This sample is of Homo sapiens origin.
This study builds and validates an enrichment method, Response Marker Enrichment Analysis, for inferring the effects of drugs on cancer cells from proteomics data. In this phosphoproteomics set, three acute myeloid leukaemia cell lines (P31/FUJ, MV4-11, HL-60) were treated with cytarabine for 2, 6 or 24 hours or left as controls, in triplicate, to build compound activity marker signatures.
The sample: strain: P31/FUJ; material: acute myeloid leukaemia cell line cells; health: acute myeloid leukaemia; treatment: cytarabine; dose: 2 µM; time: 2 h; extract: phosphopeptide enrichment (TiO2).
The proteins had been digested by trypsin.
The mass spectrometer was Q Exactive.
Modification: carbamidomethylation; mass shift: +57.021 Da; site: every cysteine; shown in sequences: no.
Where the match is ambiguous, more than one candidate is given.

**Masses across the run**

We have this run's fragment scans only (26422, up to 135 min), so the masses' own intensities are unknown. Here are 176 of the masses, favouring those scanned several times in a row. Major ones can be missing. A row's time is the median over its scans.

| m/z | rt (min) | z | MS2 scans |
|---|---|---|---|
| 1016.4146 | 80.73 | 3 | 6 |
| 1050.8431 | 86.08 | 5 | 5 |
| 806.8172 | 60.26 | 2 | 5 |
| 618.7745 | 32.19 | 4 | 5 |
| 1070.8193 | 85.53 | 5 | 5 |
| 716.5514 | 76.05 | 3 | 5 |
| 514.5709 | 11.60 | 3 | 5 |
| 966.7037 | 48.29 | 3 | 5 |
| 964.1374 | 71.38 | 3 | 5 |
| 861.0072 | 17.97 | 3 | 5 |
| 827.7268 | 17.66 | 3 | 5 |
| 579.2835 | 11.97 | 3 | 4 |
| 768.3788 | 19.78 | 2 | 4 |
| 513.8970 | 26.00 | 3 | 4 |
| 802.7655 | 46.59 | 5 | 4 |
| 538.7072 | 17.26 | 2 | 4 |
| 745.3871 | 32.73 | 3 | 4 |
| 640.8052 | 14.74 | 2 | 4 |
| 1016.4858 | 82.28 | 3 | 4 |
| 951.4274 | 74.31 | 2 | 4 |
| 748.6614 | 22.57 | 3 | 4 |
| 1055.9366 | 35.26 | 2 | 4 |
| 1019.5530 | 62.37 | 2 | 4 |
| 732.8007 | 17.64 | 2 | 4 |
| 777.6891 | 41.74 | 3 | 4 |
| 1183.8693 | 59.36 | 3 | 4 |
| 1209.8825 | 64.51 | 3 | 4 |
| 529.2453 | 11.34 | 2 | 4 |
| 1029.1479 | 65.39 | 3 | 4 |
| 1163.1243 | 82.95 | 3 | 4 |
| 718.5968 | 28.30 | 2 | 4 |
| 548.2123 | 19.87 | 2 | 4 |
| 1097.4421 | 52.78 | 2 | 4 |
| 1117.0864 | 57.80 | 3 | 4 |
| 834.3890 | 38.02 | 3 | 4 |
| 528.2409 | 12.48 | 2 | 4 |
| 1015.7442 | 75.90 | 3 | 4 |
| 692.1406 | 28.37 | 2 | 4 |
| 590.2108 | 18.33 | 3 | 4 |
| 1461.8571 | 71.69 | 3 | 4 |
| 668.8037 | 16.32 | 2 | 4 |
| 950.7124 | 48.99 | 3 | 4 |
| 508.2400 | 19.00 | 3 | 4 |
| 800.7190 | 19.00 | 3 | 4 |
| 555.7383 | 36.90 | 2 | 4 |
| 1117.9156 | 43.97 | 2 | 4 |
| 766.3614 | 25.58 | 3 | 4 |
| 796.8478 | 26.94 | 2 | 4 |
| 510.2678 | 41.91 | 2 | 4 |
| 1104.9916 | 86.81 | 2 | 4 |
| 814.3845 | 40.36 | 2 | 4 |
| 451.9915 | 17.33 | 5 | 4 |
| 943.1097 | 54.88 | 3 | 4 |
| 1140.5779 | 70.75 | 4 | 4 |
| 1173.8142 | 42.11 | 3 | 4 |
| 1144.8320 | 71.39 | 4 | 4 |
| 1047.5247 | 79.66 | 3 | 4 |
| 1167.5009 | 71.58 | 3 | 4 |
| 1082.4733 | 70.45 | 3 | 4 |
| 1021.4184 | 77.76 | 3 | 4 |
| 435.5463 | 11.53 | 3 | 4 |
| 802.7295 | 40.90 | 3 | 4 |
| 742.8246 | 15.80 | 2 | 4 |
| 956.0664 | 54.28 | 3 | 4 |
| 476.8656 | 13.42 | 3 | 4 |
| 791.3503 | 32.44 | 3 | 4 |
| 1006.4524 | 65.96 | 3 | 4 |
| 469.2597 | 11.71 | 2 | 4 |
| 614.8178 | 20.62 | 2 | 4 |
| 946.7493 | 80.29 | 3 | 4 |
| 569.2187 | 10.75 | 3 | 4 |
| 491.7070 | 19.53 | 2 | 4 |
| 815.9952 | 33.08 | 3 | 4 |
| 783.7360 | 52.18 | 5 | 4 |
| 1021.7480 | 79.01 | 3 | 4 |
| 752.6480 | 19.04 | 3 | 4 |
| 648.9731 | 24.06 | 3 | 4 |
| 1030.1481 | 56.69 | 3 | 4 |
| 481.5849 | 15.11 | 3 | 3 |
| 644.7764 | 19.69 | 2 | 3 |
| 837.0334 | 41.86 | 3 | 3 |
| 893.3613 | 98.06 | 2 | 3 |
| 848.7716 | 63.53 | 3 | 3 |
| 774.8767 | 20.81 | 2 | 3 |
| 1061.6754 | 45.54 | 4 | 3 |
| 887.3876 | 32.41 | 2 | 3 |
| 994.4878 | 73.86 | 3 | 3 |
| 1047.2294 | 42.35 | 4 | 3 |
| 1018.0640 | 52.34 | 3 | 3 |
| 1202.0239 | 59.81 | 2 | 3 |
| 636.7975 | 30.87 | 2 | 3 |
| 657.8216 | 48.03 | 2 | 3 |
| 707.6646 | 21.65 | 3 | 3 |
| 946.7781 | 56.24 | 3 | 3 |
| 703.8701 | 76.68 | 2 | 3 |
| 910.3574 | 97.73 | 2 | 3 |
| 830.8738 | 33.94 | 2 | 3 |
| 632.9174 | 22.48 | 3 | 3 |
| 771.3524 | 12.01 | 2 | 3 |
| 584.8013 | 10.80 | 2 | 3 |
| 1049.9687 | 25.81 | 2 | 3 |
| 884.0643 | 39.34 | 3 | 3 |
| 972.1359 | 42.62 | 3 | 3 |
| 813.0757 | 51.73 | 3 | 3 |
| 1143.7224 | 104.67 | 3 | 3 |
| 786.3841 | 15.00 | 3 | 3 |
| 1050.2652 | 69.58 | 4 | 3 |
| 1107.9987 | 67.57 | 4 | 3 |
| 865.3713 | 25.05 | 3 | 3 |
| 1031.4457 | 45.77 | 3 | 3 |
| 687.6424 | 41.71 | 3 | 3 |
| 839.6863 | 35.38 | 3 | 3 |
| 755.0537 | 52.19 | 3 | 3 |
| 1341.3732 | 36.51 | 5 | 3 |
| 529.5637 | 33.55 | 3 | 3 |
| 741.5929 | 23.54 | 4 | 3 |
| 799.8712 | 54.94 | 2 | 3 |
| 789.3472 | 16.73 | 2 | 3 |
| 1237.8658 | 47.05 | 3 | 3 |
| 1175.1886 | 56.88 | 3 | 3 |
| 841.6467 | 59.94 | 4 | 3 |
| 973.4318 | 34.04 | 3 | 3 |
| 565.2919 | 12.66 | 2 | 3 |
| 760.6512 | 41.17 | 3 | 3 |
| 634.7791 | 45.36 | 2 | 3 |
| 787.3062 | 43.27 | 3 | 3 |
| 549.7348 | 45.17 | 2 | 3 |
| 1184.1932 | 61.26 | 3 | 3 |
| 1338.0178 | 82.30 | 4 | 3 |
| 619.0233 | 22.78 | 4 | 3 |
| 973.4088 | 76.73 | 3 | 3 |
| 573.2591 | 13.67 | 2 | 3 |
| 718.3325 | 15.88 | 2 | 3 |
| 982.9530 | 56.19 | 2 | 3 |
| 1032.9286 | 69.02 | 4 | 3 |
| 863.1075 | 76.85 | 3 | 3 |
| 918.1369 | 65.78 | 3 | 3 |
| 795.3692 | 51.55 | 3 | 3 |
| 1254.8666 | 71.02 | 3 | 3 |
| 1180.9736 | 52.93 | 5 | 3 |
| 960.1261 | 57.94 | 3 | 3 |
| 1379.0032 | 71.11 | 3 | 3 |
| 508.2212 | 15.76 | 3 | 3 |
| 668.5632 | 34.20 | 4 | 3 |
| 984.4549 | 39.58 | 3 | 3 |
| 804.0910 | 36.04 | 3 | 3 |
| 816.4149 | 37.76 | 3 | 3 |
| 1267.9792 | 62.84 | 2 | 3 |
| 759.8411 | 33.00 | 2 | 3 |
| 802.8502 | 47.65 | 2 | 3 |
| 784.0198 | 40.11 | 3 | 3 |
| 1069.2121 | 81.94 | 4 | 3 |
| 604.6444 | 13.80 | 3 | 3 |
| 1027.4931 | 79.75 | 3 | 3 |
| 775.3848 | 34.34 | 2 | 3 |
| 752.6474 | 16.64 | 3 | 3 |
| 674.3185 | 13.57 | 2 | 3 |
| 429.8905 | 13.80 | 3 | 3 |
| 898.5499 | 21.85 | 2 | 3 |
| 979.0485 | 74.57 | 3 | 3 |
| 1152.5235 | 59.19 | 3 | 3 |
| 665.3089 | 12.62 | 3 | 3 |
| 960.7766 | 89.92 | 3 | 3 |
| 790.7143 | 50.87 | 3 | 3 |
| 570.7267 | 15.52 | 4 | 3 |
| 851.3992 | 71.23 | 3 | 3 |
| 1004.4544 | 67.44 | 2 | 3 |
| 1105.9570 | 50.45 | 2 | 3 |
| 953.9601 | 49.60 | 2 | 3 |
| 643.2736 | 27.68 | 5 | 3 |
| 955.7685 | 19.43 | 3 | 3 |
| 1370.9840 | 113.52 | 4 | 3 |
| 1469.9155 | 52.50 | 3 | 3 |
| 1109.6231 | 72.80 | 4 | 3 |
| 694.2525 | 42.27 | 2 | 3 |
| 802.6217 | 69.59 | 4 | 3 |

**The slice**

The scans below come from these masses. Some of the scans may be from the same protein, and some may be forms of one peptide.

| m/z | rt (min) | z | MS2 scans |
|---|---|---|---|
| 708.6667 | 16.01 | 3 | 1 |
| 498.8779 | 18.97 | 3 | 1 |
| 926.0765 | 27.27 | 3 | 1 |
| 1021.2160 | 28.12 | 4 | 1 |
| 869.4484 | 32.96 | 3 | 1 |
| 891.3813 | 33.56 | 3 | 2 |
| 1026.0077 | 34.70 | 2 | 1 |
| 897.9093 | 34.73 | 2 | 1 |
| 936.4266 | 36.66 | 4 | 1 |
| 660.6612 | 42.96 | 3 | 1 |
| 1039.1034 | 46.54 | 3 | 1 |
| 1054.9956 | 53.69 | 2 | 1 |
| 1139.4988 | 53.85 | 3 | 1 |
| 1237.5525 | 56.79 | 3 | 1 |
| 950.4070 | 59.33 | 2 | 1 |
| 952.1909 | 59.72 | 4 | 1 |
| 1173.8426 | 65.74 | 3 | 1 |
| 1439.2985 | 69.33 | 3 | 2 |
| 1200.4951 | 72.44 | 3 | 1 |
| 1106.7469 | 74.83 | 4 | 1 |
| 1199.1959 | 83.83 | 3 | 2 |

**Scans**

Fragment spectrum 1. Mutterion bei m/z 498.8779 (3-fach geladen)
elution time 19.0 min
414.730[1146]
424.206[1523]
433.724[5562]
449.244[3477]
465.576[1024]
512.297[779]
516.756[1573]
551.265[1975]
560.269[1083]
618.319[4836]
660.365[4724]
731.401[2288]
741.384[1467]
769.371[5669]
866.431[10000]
Best candidate: NYSS(ph)PPPCHLSR
Certainty: 85%
Protein: Transcriptional repressor NF-X1 (NFX1, Q12986)
Peak assignments: 433.724: y7^2+, 512.297: y4, 516.756: y9-H3PO4^2+, 560.269: y10-H3PO4^2+, 769.371: y6, 866.431: y7

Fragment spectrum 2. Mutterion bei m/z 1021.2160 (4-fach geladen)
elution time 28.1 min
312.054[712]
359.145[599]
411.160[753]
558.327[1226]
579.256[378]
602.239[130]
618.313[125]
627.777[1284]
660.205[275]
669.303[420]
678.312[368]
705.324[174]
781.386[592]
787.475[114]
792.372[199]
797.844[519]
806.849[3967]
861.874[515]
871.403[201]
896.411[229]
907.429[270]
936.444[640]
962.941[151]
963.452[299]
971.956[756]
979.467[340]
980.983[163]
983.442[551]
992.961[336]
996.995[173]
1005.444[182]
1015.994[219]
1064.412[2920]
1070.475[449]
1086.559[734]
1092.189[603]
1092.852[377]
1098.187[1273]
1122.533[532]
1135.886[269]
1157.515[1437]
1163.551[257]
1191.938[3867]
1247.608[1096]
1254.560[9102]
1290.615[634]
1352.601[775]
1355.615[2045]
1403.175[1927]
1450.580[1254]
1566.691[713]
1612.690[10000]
Best candidate: INDYDNQCDVVYISQPITECHFENQKSILSS(ph)RK as its M+1 isotope
Certainty: 10%
Competing matches: INDYDNQCDVVYISQPITECHFENQKSILS(ph)SRK as its M+1 isotope (confidence 10%); INDYDNQCDVVYISQPITECHFENQKS(ph)ILSSRK as its M+1 isotope (confidence 10%)
Too few site-determining ions to place the modification firmly.
Protein: Isoform 3 of Ligand-dependent corepressor (LCOR, Q96JN0-3), if the peptide is right
Peak assignments (first sequence): 907.429: y14^2+, 962.941: y15-H2O^2+, 963.452: y15-NH3^2+, 971.956: y15^2+, 1612.690: b13

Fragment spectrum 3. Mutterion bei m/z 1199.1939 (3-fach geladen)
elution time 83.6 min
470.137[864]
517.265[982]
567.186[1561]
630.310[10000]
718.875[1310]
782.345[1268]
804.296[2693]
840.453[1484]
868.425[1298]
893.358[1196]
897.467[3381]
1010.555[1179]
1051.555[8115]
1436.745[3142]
Best candidate: CGEAS(ph)PPSAACGS(ph)PASQLVATPSLELGPIPAGEEK
Certainty: 15%
Competing matches: CGEAS(ph)PPSAACGSPASQLVAT(ph)PSLELGPIPAGEEK (confidence 10%); CGEASPPSAACGS(ph)PASQLVAT(ph)PSLELGPIPAGEEK (confidence 10%)
Too few site-determining ions to place the modification firmly.
Protein: Microtubule-associated protein 1S (MAP1S, Q66K74), if the peptide is right
Peak assignments (first sequence): 630.310: y6, 718.875: y14^2+, 840.453: y8, 897.467: y9, 1010.555: y10, 1436.745: y14

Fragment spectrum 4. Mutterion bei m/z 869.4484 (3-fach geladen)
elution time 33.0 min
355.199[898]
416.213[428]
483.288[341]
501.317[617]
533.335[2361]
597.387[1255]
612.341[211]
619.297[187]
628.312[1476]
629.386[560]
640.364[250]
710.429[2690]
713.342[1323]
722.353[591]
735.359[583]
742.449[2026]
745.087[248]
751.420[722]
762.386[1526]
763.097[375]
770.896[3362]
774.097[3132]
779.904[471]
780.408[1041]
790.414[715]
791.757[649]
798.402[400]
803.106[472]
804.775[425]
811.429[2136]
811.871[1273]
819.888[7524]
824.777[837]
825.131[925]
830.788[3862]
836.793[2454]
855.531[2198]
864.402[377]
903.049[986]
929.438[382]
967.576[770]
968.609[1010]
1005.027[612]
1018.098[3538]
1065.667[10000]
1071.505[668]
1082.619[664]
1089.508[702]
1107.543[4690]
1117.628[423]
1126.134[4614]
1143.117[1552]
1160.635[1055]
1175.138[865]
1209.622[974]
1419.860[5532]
Best candidate: TSS(ph)SETEEKKPEKPLILQSLGPK
Certainty: 55%
Competing matches: T(ph)SSSETEEKKPEKPLILQSLGPK (confidence 30%); TS(ph)SSETEEKKPEKPLILQSLGPK (confidence 10%); TSSS(ph)ETEEKKPEKPLILQSLGPK (confidence 5%)
Too few site-determining ions to place the modification firmly.
Protein: CD2-associated protein (CD2AP, Q9Y5K6)
Peak assignments (first sequence): 355.199: int. KPE, 483.288: y5-H2O, 533.335: y10^2+, 597.387: y11^2+, 612.341: y6-NH3, 710.429: y13^2+, 722.353: b13-H3PO4^2+, 742.449: y7, 836.793: parent-H3PO4^3+, 855.531: y8, 903.049: y16^2+, 967.576: y17^2+, 968.609: y9, 1018.098: y18^2+, 1065.667: y10, 1082.619: y19^2+, 1089.508: b10-H3PO4, 1117.628: y20-NH3^2+, 1126.134: y20^2+, 1160.635: y21-H3PO4^2+, 1209.622: y21^2+, 1419.860: y13

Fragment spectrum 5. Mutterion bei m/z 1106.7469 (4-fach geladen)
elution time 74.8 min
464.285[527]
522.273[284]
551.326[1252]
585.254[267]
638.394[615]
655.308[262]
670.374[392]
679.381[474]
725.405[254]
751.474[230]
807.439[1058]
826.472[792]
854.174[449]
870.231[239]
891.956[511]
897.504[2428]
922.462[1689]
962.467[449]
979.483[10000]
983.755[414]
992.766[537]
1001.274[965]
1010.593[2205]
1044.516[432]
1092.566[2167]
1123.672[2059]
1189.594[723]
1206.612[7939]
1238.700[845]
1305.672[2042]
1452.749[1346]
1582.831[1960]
Best candidate: TASIKPEVALLDTQDMENMS(ph)DDDGWEFVNLGDQQSFGIK
Certainty: 85%
Protein: Importin-5 (IPO5, O00410)
Peak assignments: 464.285: y4, 551.326: y5, 670.374: b13^2+, 679.381: y6, 725.405: b14-H2O^2+, 807.439: y7, 826.472: b8, 897.504: b9, 922.462: y8, 962.467: y9-NH3, 979.483: y9, 1010.593: b10, 1044.516: b19^2+, 1092.566: y10, 1123.672: b11, 1189.594: y11-NH3, 1206.612: y11, 1238.700: b12, 1305.672: y12, 1452.749: y13, 1582.831: b15

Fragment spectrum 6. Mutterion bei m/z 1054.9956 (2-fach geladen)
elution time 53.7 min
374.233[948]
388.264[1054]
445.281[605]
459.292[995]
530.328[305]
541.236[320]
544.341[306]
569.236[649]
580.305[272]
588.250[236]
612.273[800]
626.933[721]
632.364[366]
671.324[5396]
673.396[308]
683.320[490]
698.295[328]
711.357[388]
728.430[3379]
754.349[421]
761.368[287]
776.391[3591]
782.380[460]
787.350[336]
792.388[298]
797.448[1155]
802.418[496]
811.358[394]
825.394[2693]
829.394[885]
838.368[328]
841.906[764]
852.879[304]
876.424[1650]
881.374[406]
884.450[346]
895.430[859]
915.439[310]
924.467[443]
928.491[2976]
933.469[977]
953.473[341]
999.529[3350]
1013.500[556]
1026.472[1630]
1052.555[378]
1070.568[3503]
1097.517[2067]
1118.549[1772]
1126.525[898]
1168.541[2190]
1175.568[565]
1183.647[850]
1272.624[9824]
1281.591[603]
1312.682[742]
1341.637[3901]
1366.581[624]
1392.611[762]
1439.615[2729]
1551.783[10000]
Best candidate: VAASMPLS(ph)PGGQMEEVAGAVK
Certainty: 99%
Protein: Histone-lysine N-methyltransferase 2B (KMT2B, Q9UMN6)
Peak assignments: 374.233: y4, 445.281: y5, 544.341: y6, 671.324: y14-H3PO4^2+, 673.396: y7, 776.391: y16-H3PO4^2+, 802.418: y8, 825.394: y16^2+, 841.906: y17-H3PO4^2+, 933.469: y9, 1118.549: y11, 1175.568: y12, 1272.624: y13, 1341.637: y14-H3PO4, 1439.615: y14, 1551.783: y16-H3PO4

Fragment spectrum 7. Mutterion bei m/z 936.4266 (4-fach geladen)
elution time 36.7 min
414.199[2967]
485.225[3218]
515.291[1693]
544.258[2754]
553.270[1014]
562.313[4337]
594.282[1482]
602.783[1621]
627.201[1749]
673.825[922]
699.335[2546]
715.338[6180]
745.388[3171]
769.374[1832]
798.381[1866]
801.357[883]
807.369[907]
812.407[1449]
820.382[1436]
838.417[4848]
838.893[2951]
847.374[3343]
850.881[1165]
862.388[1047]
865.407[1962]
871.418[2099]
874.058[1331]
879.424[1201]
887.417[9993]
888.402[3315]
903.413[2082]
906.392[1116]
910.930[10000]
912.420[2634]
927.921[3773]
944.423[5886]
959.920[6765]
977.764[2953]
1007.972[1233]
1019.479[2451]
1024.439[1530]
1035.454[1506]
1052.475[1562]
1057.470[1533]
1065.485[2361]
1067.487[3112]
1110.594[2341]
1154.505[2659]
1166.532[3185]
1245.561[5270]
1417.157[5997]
Best candidate: LSSGPEQITLEASSTEGHPGAPS(ph)PQHTDQTEAFQK
Certainty: 90%
Protein: Pyridoxal-dependent decarboxylase domain-containing protein 1 (PDXDC1, Q6P996)
Peak assignments: 553.270: b6-H2O, 602.783: y10^2+, 699.335: b7, 715.338: y12^2+, 798.381: y14-H3PO4^2+, 812.407: b8, 847.374: y14^2+, 906.392: y25^3+, 910.930: y17-H3PO4^2+, 959.920: y17^2+, 977.764: y27^3+, 1007.972: y19-H3PO4^2+, 1065.485: b22-NH3^2+, 1067.487: y9, 1166.532: y22-H3PO4^2+, 1245.561: y24-H3PO4^2+, 1417.157: y27-H3PO4^2+

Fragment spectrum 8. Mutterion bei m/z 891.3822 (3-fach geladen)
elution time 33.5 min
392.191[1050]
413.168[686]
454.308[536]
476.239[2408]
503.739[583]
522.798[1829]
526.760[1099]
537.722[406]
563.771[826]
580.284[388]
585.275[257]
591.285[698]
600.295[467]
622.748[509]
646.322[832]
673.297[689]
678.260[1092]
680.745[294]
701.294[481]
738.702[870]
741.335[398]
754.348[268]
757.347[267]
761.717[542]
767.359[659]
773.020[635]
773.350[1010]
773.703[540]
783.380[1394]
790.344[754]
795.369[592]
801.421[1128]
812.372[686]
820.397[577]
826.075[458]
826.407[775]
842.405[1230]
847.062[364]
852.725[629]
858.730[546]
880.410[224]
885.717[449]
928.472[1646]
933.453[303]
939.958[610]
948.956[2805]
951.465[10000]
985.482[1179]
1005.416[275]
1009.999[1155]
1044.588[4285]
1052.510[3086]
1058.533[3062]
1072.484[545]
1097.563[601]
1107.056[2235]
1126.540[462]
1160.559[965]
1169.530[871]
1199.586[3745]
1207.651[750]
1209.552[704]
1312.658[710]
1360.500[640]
Best candidate: TSS(ph)PRS(ph)PPSSSEIFTPAHEENVR
Certainty: 45%
Competing matches: TS(ph)SPRS(ph)PPSSSEIFTPAHEENVR (confidence 15%); T(ph)SSPRS(ph)PPSSSEIFTPAHEENVR (confidence 10%); TS(ph)S(ph)PRSPPSSSEIFTPAHEENVR (confidence 5%)
Too few site-determining ions to place the modification firmly.
Protein: Mapk-regulated corepressor-interacting protein 1 (MCRIP1, C9JLW8), if the peptide is right
Peak assignments (first sequence): 392.191: y6^2+, 476.239: y8^2+, 526.760: y9^2+, 591.285: y10-H2O^2+, 600.295: y10^2+, 646.322: y5, 678.260: b6-H3PO4, 680.745: b12^2+, 773.020: y20^3+, 773.350: y20^3+ iso1, 783.380: y6, 812.372: b15-H3PO4^2+, 858.730: parent-H3PO4^3+, 885.717: parent-NH3^3+, 933.453: y8-H2O, 939.958: y17-H2O^2+, 948.956: y17^2+, 951.465: y8, 1005.416: b18-NH3^2+, 1052.510: y9, 1199.586: y10, 1312.658: y11, 1360.500: b12

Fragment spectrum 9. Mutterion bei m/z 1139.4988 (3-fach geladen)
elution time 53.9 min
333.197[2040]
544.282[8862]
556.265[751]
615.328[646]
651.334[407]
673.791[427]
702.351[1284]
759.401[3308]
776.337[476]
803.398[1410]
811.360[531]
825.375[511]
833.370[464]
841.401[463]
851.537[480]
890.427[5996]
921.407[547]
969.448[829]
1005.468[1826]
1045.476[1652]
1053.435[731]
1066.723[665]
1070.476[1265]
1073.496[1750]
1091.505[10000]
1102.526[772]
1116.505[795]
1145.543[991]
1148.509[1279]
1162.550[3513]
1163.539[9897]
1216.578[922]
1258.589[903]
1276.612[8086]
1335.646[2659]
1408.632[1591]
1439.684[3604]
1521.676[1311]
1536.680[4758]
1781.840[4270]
Best candidate: RMQEMIARMQAQMQM(ox)QMQGGDGDGGALGHHV as its M+1 isotope
Certainty: 15%
Competing matches: RMQEMIARMQAQM(ox)QMQMQGGDGDGGALGHHV as its M+1 isotope (confidence 15%); RMQEMIARMQAQMQMQM(ox)QGGDGDGGALGHHV as its M+1 isotope (confidence 15%)
Too few site-determining ions to place the modification firmly.
Protein: Septin-2 (SEPTIN2, Q15019), if the peptide is right
Peak assignments (first sequence): 1070.476: b17^2+, 1073.496: y12-H2O, 1091.505: y12, 1148.509: y13, 1258.589: b10-NH3

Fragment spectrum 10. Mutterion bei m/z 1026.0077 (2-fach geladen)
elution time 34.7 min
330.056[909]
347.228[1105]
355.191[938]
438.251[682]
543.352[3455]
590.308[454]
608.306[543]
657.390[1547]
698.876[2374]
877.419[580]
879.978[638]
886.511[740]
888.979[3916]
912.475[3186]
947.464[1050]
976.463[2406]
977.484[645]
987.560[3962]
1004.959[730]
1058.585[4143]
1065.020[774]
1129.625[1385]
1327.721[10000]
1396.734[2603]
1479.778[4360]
Best candidate: ASPVTTS(ph)PTAATTQNPVLSK
Certainty: 98%
Protein: Isoform 3 of Ligand-dependent corepressor (LCOR, Q96JN0-3) (or a close relative)
Peak assignments: 347.228: y3, 355.191: b4, 543.352: y5, 657.390: y6, 698.876: y14-H3PO4^2+, 886.511: y8, 987.560: y9, 1058.585: y10, 1129.625: y11, 1327.721: y13, 1396.734: y14-H3PO4

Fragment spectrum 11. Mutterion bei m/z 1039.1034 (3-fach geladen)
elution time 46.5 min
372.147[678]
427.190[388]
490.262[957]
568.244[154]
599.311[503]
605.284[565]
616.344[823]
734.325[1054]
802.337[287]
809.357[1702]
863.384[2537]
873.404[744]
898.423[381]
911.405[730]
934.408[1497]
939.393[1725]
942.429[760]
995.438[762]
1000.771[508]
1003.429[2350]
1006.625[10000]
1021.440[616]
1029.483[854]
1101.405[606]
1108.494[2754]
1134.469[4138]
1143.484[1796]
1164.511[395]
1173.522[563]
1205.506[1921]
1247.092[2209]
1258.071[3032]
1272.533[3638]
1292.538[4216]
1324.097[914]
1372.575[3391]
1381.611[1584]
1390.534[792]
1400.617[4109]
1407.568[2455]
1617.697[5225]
Best candidate: AGQDMGLEHGFEKPLDSAMS(ph)AEEDTDVR
Certainty: 99%
Protein: M-phase phosphoprotein 8 (MPHOSPH8, Q99549)
Peak assignments: 372.147: b4, 490.262: y4, 605.284: y5, 734.325: y6, 802.337: b8, 809.357: y15-H3PO4^2+, 873.404: y16-H3PO4^2+, 911.405: a9, 934.408: y8, 939.393: b9, 942.429: b18^2+, 1003.429: y9-H3PO4, 1101.405: y9, 1108.494: y20-H3PO4^2+, 1134.469: y10-H3PO4, 1143.484: b11, 1205.506: y11-H3PO4, 1258.071: y23-H3PO4^2+, 1272.533: b12, 1292.538: y12-H3PO4, 1372.575: y24^2+, 1400.617: b13, 1407.568: y13-H3PO4, 1617.697: y15-H3PO4

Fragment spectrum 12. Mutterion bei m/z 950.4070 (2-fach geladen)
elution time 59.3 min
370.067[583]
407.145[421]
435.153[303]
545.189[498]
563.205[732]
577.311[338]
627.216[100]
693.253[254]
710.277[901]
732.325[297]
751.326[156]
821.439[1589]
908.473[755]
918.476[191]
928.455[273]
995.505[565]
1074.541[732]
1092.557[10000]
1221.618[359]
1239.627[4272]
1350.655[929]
Best candidate: SS(ph)DYQFPSSPFTDTLK
Certainty: 60%
Competing matches: S(ph)SDYQFPSSPFTDTLK (confidence 40%)
Too few site-determining ions to place the modification firmly.
Protein: Protein TASOR (TASOR, Q9UK61)
Peak assignments (first sequence): 370.067: b3, 435.153: b4-H3PO4, 563.205: b5-H3PO4, 710.277: b6-H3PO4, 821.439: y7, 908.473: y8, 995.505: y9, 1074.541: y10-H2O, 1092.557: y10, 1221.618: y11-H2O, 1239.627: y11, 1350.655: y12-NH3

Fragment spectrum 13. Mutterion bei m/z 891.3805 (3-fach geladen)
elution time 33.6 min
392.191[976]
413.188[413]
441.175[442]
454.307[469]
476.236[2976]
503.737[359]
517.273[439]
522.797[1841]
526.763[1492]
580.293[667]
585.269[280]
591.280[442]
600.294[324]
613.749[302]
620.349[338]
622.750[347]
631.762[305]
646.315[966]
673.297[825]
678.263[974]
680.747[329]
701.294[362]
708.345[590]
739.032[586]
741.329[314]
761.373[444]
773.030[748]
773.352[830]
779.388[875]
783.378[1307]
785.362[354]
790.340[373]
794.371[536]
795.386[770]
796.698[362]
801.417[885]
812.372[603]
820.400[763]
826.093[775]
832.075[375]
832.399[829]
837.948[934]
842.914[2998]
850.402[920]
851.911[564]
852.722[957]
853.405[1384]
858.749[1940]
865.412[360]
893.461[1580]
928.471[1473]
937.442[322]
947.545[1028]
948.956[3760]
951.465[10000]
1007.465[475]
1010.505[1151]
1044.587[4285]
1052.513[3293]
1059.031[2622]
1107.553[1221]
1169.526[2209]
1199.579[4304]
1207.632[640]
Best candidate: TSS(ph)PRS(ph)PPSSSEIFTPAHEENVR
Certainty: 40%
Competing matches: TS(ph)SPRS(ph)PPSSSEIFTPAHEENVR (confidence 15%); T(ph)SSPRS(ph)PPSSSEIFTPAHEENVR (confidence 15%); T(ph)SS(ph)PRSPPSSSEIFTPAHEENVR (confidence 5%)
Too few site-determining ions to place the modification firmly.
Protein: Mapk-regulated corepressor-interacting protein 1 (MCRIP1, C9JLW8), if the peptide is right
Peak assignments (first sequence): 392.191: y6^2+, 476.236: y8^2+, 517.273: y4, 526.763: y9^2+, 600.294: y10^2+, 631.762: b12-H3PO4^2+, 646.315: y5, 678.263: b6-H3PO4, 680.747: b12^2+, 773.030: y20^3+, 783.378: y6, 851.911: y15^2+, 948.956: y17^2+, 951.465: y8, 1052.513: y9, 1199.579: y10

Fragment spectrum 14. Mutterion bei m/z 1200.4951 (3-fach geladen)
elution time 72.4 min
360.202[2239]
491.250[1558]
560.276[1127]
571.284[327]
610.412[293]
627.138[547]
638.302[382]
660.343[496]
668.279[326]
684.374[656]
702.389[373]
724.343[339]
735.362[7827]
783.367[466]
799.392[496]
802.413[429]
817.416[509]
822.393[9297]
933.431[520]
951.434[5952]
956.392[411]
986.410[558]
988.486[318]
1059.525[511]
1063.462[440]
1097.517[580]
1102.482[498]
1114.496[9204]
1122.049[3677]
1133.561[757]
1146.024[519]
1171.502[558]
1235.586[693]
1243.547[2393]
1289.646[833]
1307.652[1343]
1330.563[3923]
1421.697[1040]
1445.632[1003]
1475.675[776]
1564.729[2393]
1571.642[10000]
Best candidate: EKPSFIDLETFNAGS(ph)DVGS(ph)DSEYESPFMGGAR
Certainty: 85%
Competing matches: EKPSFIDLETFNAGS(ph)DVGSDS(ph)EYESPFMGGAR (confidence 5%)
Too few site-determining ions to place the modification firmly.
Protein: Zinc transporter ZIP3 (SLC39A3, Q9BRY0)
Peak assignments (first sequence): 360.202: y4, 491.250: int. LETF, 560.276: int. PSFID, 571.284: b5-H2O, 638.302: y6, 684.374: b6-H2O, 702.389: b6, 735.362: y7, 799.392: b7-H2O, 817.416: b7, 822.393: y8, 933.431: y9-H2O, 951.434: y9, 1059.525: b9, 1114.496: y10, 1243.547: y11, 1289.646: b11-H2O, 1307.652: b11, 1330.563: y12, 1421.697: b12, 1571.642: y15-H3PO4

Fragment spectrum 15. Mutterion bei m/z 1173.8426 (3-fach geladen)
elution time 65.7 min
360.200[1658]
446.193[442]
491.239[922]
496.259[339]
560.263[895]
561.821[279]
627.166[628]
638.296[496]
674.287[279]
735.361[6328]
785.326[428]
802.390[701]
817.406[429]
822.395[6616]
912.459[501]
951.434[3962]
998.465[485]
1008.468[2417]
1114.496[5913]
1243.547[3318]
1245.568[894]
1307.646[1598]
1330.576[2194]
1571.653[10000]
Against scan 14, the neutral mass is about 79.96 Da lighter. Recurring here: that scan's y4, y6, y7, y8, y9, y10, y11 and y12.
Best candidate: EKPSFIDLETFNAGSDVGS(ph)DSEYESPFMGGAR
Certainty: 80%
Competing matches: EKPSFIDLETFNAGS(ph)DVGSDSEYESPFMGGAR (confidence 5%)
Too few site-determining ions to place the modification firmly.
Protein: Zinc transporter ZIP3 (SLC39A3, Q9BRY0)
Peak assignments (first sequence): 360.200: y4, 491.239: y5, 638.296: y6, 735.361: y7, 817.406: b7, 822.395: y8, 951.434: y9, 1114.496: y10, 1243.547: y11, 1307.646: b11, 1330.576: y12, 1571.653: y15-H3PO4

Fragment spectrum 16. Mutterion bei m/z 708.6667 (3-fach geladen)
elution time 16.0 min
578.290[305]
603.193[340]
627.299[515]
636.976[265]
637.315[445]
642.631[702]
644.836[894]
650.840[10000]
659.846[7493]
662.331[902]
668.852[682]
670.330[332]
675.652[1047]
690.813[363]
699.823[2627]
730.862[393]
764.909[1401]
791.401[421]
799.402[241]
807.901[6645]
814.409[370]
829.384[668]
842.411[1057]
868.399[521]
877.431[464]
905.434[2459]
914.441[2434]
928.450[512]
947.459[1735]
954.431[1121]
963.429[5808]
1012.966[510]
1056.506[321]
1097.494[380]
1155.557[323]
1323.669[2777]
Best candidate: VVGSS(ph)PGHPAVQVESHSGGQK
Certainty: 95%
Protein: BRD4-interacting chromatin-remodeling complex-associated protein-like (BICRAL, Q6AI39)
Peak assignments: 578.290: y11^2+, 662.331: y13^2+, 730.862: y14^2+, 799.402: y16-NH3^2+, 807.901: y16^2+, 829.384: y8, 842.411: y17-H3PO4^2+, 868.399: b17^2+, 914.441: y19-H3PO4^2+, 928.450: y9, 954.431: y19-H2O^2+, 963.429: y19^2+, 1012.966: y20^2+, 1056.506: y10, 1155.557: y11, 1323.669: y13

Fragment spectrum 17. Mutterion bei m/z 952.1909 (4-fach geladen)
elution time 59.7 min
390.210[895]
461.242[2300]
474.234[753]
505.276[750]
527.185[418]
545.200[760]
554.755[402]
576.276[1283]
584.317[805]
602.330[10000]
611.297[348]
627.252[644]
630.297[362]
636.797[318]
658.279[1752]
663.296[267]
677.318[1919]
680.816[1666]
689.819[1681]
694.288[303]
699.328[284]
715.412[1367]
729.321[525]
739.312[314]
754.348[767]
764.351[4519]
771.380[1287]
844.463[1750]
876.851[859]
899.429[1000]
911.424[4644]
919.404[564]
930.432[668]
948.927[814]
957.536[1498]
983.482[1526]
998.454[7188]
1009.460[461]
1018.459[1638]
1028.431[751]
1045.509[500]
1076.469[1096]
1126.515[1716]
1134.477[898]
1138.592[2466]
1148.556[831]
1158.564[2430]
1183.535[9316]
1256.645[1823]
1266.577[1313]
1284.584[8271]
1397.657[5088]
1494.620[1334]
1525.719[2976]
Best candidate: STST(ph)PNVHMVSTTAPM(ox)DSNLIQLTGQSFSTDAAGSR
Certainty: 30%
Competing matches: S(ph)TSTPNVHMVSTTAPM(ox)DSNLIQLTGQSFSTDAAGSR (confidence 25%); STS(ph)TPNVHMVSTTAPM(ox)DSNLIQLTGQSFSTDAAGSR (confidence 10%); S(ph)TSTPNVHM(ox)VSTTAPMDSNLIQLTGQSFSTDAAGSR (confidence 5%)
Too few site-determining ions to place the modification firmly.
Protein: Serine/threonine-protein kinase A-Raf (ARAF, P10398), if the peptide is right
Peak assignments (first sequence): 390.210: y4, 461.242: y5, 554.755: y11-H2O^2+, 576.276: y6, 677.318: y7, 699.328: y14^2+, 739.312: b14-NH3^2+, 754.348: y15-H2O^2+, 764.351: y8, 911.424: y9, 998.454: y10, 1126.515: y11, 1134.477: b10, 1183.535: y12, 1266.577: y13-H2O, 1284.584: y13, 1397.657: y14, 1494.620: b14, 1525.719: y15

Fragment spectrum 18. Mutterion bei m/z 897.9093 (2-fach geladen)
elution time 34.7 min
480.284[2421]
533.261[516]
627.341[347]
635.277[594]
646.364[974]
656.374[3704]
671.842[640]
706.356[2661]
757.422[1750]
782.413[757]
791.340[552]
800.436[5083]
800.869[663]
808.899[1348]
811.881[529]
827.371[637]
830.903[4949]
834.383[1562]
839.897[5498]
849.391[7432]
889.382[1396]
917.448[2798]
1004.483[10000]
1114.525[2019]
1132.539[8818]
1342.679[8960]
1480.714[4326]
Best candidate: TPSS(ph)PLQSCTPSLSPR
Certainty: 75%
Competing matches: T(ph)PSSPLQSCTPSLSPR (confidence 15%)
Too few site-determining ions to place the modification firmly.
Protein: Adrenocortical dysplasia protein homolog (ACD, Q96AP0)
Peak assignments (first sequence): 656.374: y6, 671.842: y12^2+, 706.356: y13-H3PO4^2+, 757.422: y7, 791.340: b7, 889.382: parent-NH3^2+, 917.448: y8, 1004.483: y9, 1114.525: y10-H2O, 1132.539: y10, 1342.679: y12

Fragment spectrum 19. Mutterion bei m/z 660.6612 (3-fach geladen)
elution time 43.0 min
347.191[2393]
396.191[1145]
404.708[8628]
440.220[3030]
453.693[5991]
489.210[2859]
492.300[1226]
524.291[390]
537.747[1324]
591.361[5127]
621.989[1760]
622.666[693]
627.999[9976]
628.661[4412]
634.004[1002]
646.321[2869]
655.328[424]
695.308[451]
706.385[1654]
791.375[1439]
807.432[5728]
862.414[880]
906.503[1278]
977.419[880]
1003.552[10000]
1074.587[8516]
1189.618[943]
Best candidate: DRRPS(ph)VDAPVTDVGFLR
Certainty: 99%
Protein: Brain-enriched guanylate kinase-associated protein (BEGAIN, Q9BUH8)
Peak assignments: 347.191: b6-H3PO4^2+, 404.708: b7-H3PO4^2+, 440.220: b8-H3PO4^2+, 453.693: b7^2+, 489.210: b8^2+, 591.361: y5, 627.999: parent-H3PO4^3+, 646.321: b12-H3PO4^2+, 695.308: b12^2+, 706.385: y6, 807.432: y7, 906.503: y8, 977.419: b8, 1003.552: y9, 1074.587: y10, 1189.618: y11

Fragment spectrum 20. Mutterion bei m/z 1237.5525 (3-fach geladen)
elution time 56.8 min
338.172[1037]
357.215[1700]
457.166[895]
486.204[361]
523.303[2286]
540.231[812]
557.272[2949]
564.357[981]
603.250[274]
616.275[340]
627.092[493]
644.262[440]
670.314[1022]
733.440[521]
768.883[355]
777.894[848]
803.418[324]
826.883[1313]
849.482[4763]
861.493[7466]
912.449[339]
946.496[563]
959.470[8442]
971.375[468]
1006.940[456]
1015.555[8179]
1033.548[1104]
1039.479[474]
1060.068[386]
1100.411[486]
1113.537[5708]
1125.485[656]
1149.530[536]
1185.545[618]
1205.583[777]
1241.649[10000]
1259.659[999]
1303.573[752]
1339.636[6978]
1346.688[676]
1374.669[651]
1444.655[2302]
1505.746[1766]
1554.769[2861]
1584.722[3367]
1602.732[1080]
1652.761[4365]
Best candidate: SRIPS(ph)PLQPEMQGTPDDEPSEPEPS(ph)PSTLIYR
Certainty: 80%
Competing matches: S(ph)RIPSPLQPEMQGTPDDEPSEPEPS(ph)PSTLIYR (confidence 10%)
Too few site-determining ions to place the modification firmly.
Protein: Protein lin-37 homolog (LIN37, Q96GY3)
Peak assignments (first sequence): 486.204: int. QPEM, 523.303: b5-H3PO4, 540.231: int. PSEPE, 557.272: y9^2+, 564.357: y4, 603.250: int. PS(ph)PLQ, 670.314: y11^2+, 733.440: b7-H3PO4, 777.894: y14-H3PO4^2+, 826.883: y14^2+, 849.482: y7, 861.493: b8-H3PO4, 959.470: b8, 1015.555: y9-H3PO4, 1113.537: y9, 1125.485: y20-NH3^2+, 1241.649: y11-H3PO4, 1339.636: y11, 1346.688: b12-H3PO4, 1444.655: b12, 1554.769: y14-H3PO4, 1584.722: b14-H2O, 1602.732: b14, 1652.761: y14

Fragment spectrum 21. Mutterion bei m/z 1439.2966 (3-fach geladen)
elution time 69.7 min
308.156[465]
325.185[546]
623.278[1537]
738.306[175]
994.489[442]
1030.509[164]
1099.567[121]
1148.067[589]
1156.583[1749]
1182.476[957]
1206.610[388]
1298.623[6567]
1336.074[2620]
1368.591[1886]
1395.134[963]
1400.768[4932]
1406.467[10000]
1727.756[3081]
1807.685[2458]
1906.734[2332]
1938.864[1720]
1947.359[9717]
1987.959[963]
Best candidate: NPLPNIDHELQELLIDRGEDVPS(ph)EEEEEEEN(deam)GFEDR
Certainty: 60%
Protein: RNA-binding protein NOB1 (NOB1, Q9ULX3), if the peptide is right
Peak assignments: 308.156: b3-NH3, 325.185: b3, 623.278: y5, 738.306: y6, 1030.509: b9, 1148.067: b20-NH3^2+, 1156.583: b20^2+, 1182.476: y20-H3PO4^2+, 1727.756: y29-H3PO4^2+, 1807.685: y15-H3PO4, 1906.734: y16-H3PO4, 1947.359: y33-H3PO4^2+

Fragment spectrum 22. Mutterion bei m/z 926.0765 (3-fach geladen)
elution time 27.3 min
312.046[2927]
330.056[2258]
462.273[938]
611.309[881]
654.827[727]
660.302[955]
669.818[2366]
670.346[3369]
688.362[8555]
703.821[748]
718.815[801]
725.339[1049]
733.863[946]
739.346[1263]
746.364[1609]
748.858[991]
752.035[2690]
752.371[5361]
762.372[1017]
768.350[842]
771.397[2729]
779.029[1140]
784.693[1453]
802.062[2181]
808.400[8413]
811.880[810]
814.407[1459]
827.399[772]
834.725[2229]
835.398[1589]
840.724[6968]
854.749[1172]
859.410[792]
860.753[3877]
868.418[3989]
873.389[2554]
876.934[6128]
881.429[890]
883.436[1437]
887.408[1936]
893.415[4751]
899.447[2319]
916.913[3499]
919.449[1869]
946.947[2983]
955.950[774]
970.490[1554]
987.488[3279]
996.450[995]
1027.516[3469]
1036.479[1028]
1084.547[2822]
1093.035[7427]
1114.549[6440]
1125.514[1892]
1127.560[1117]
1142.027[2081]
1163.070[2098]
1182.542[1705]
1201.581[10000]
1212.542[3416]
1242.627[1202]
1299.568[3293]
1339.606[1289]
Best candidate: SAPAS(ph)PNHAGVLSAHSSGAQT(ph)PESLSR
Certainty: 75%
Competing matches: S(ph)APASPNHAGVLSAHSSGAQT(ph)PESLSR (confidence 25%)
Too few site-determining ions to place the modification firmly.
Protein: Forkhead box protein K2 (FOXK2, Q01167)
Peak assignments (first sequence): 462.273: y4, 669.818: y13-H3PO4^2+, 670.346: y6-H2O, 688.362: y6, 718.815: y13^2+, 733.863: b16-H3PO4^2+, 739.346: b15^2+, 748.858: y15-H3PO4^2+, 771.397: y7-H3PO4, 873.389: y25^3+, 883.436: y18-H3PO4^2+, 893.415: parent-H3PO4^3+, 899.447: y8-H3PO4, 970.490: y9-H3PO4, 987.488: y20-H3PO4^2+, 1027.516: y10-H3PO4, 1036.479: y20^2+, 1084.547: b12-H3PO4, 1093.035: y22-H3PO4^2+, 1114.549: y11-H3PO4, 1125.514: y10, 1142.027: y22^2+, 1182.542: b12, 1201.581: y12-H3PO4, 1212.542: y11, 1242.627: b14-H3PO4, 1299.568: y12

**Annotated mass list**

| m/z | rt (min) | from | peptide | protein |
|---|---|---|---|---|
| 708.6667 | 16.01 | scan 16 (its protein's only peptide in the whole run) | VVGSS(ph)PGHPAVQVESHSGGQK | BICRAL (rests on one peptide) |
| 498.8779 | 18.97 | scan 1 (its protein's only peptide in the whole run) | NYSS(ph)PPPCHLSR | NFX1 (rests on one peptide) |
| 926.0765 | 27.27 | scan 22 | SAPAS(ph)PNHAGVLSAHSSGAQT(ph)PESLSR (site uncertain) | FOXK2 |
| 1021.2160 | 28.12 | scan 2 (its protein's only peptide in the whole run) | INDYDNQCDVVYISQPITECHFENQKSILSS(ph)RK as its M+1 isotope (only a guess) | LCOR, if the peptide is right (rests on one peptide) |
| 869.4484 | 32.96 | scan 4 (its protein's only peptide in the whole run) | TSS(ph)SETEEKKPEKPLILQSLGPK (site uncertain) | CD2AP (rests on one peptide) |
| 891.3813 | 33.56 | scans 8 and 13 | TSS(ph)PRS(ph)PPSSSEIFTPAHEENVR (only a guess) | MCRIP1, if the peptide is right |
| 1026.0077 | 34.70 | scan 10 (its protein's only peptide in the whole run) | ASPVTTS(ph)PTAATTQNPVLSK | LCOR (or a close relative) (rests on one peptide) |
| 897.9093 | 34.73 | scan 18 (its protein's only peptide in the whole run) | TPSS(ph)PLQSCTPSLSPR (site uncertain) | ACD (rests on one peptide) |
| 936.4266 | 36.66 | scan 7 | LSSGPEQITLEASSTEGHPGAPS(ph)PQHTDQTEAFQK | PDXDC1 |
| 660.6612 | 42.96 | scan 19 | DRRPS(ph)VDAPVTDVGFLR | BEGAIN |
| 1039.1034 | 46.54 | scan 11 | AGQDMGLEHGFEKPLDSAMS(ph)AEEDTDVR | MPHOSPH8 |
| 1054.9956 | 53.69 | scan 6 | VAASMPLS(ph)PGGQMEEVAGAVK | KMT2B |
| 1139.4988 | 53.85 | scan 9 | RMQEMIARMQAQMQM(ox)QMQGGDGDGGALGHHV as its M+1 isotope (only a guess) | SEPTIN2, if the peptide is right |
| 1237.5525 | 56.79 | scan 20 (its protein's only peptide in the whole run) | SRIPS(ph)PLQPEMQGTPDDEPSEPEPS(ph)PSTLIYR (site uncertain) | LIN37 (rests on one peptide) |
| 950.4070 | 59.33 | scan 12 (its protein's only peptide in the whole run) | SS(ph)DYQFPSSPFTDTLK (site uncertain) | TASOR (rests on one peptide) |
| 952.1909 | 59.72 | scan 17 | STST(ph)PNVHMVSTTAPM(ox)DSNLIQLTGQSFSTDAAGSR (only a guess) | ARAF, if the peptide is right |
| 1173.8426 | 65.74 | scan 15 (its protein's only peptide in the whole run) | EKPSFIDLETFNAGSDVGS(ph)DSEYESPFMGGAR (site uncertain) | SLC39A3 (rests on one peptide) |
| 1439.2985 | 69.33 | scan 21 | NPLPNIDHELQELLIDRGEDVPS(ph)EEEEEEEN(deam)GFEDR (uncertain) | NOB1, if the peptide is right |
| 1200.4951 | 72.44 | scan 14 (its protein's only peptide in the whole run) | EKPSFIDLETFNAGS(ph)DVGS(ph)DSEYESPFMGGAR (site uncertain) | SLC39A3 (rests on one peptide) |
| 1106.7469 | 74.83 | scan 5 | TASIKPEVALLDTQDMENMS(ph)DDDGWEFVNLGDQQSFGIK | IPO5 |
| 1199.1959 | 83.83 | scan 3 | CGEAS(ph)PPSAACGS(ph)PASQLVATPSLELGPIPAGEEK (only a guess) | MAP1S, if the peptide is right |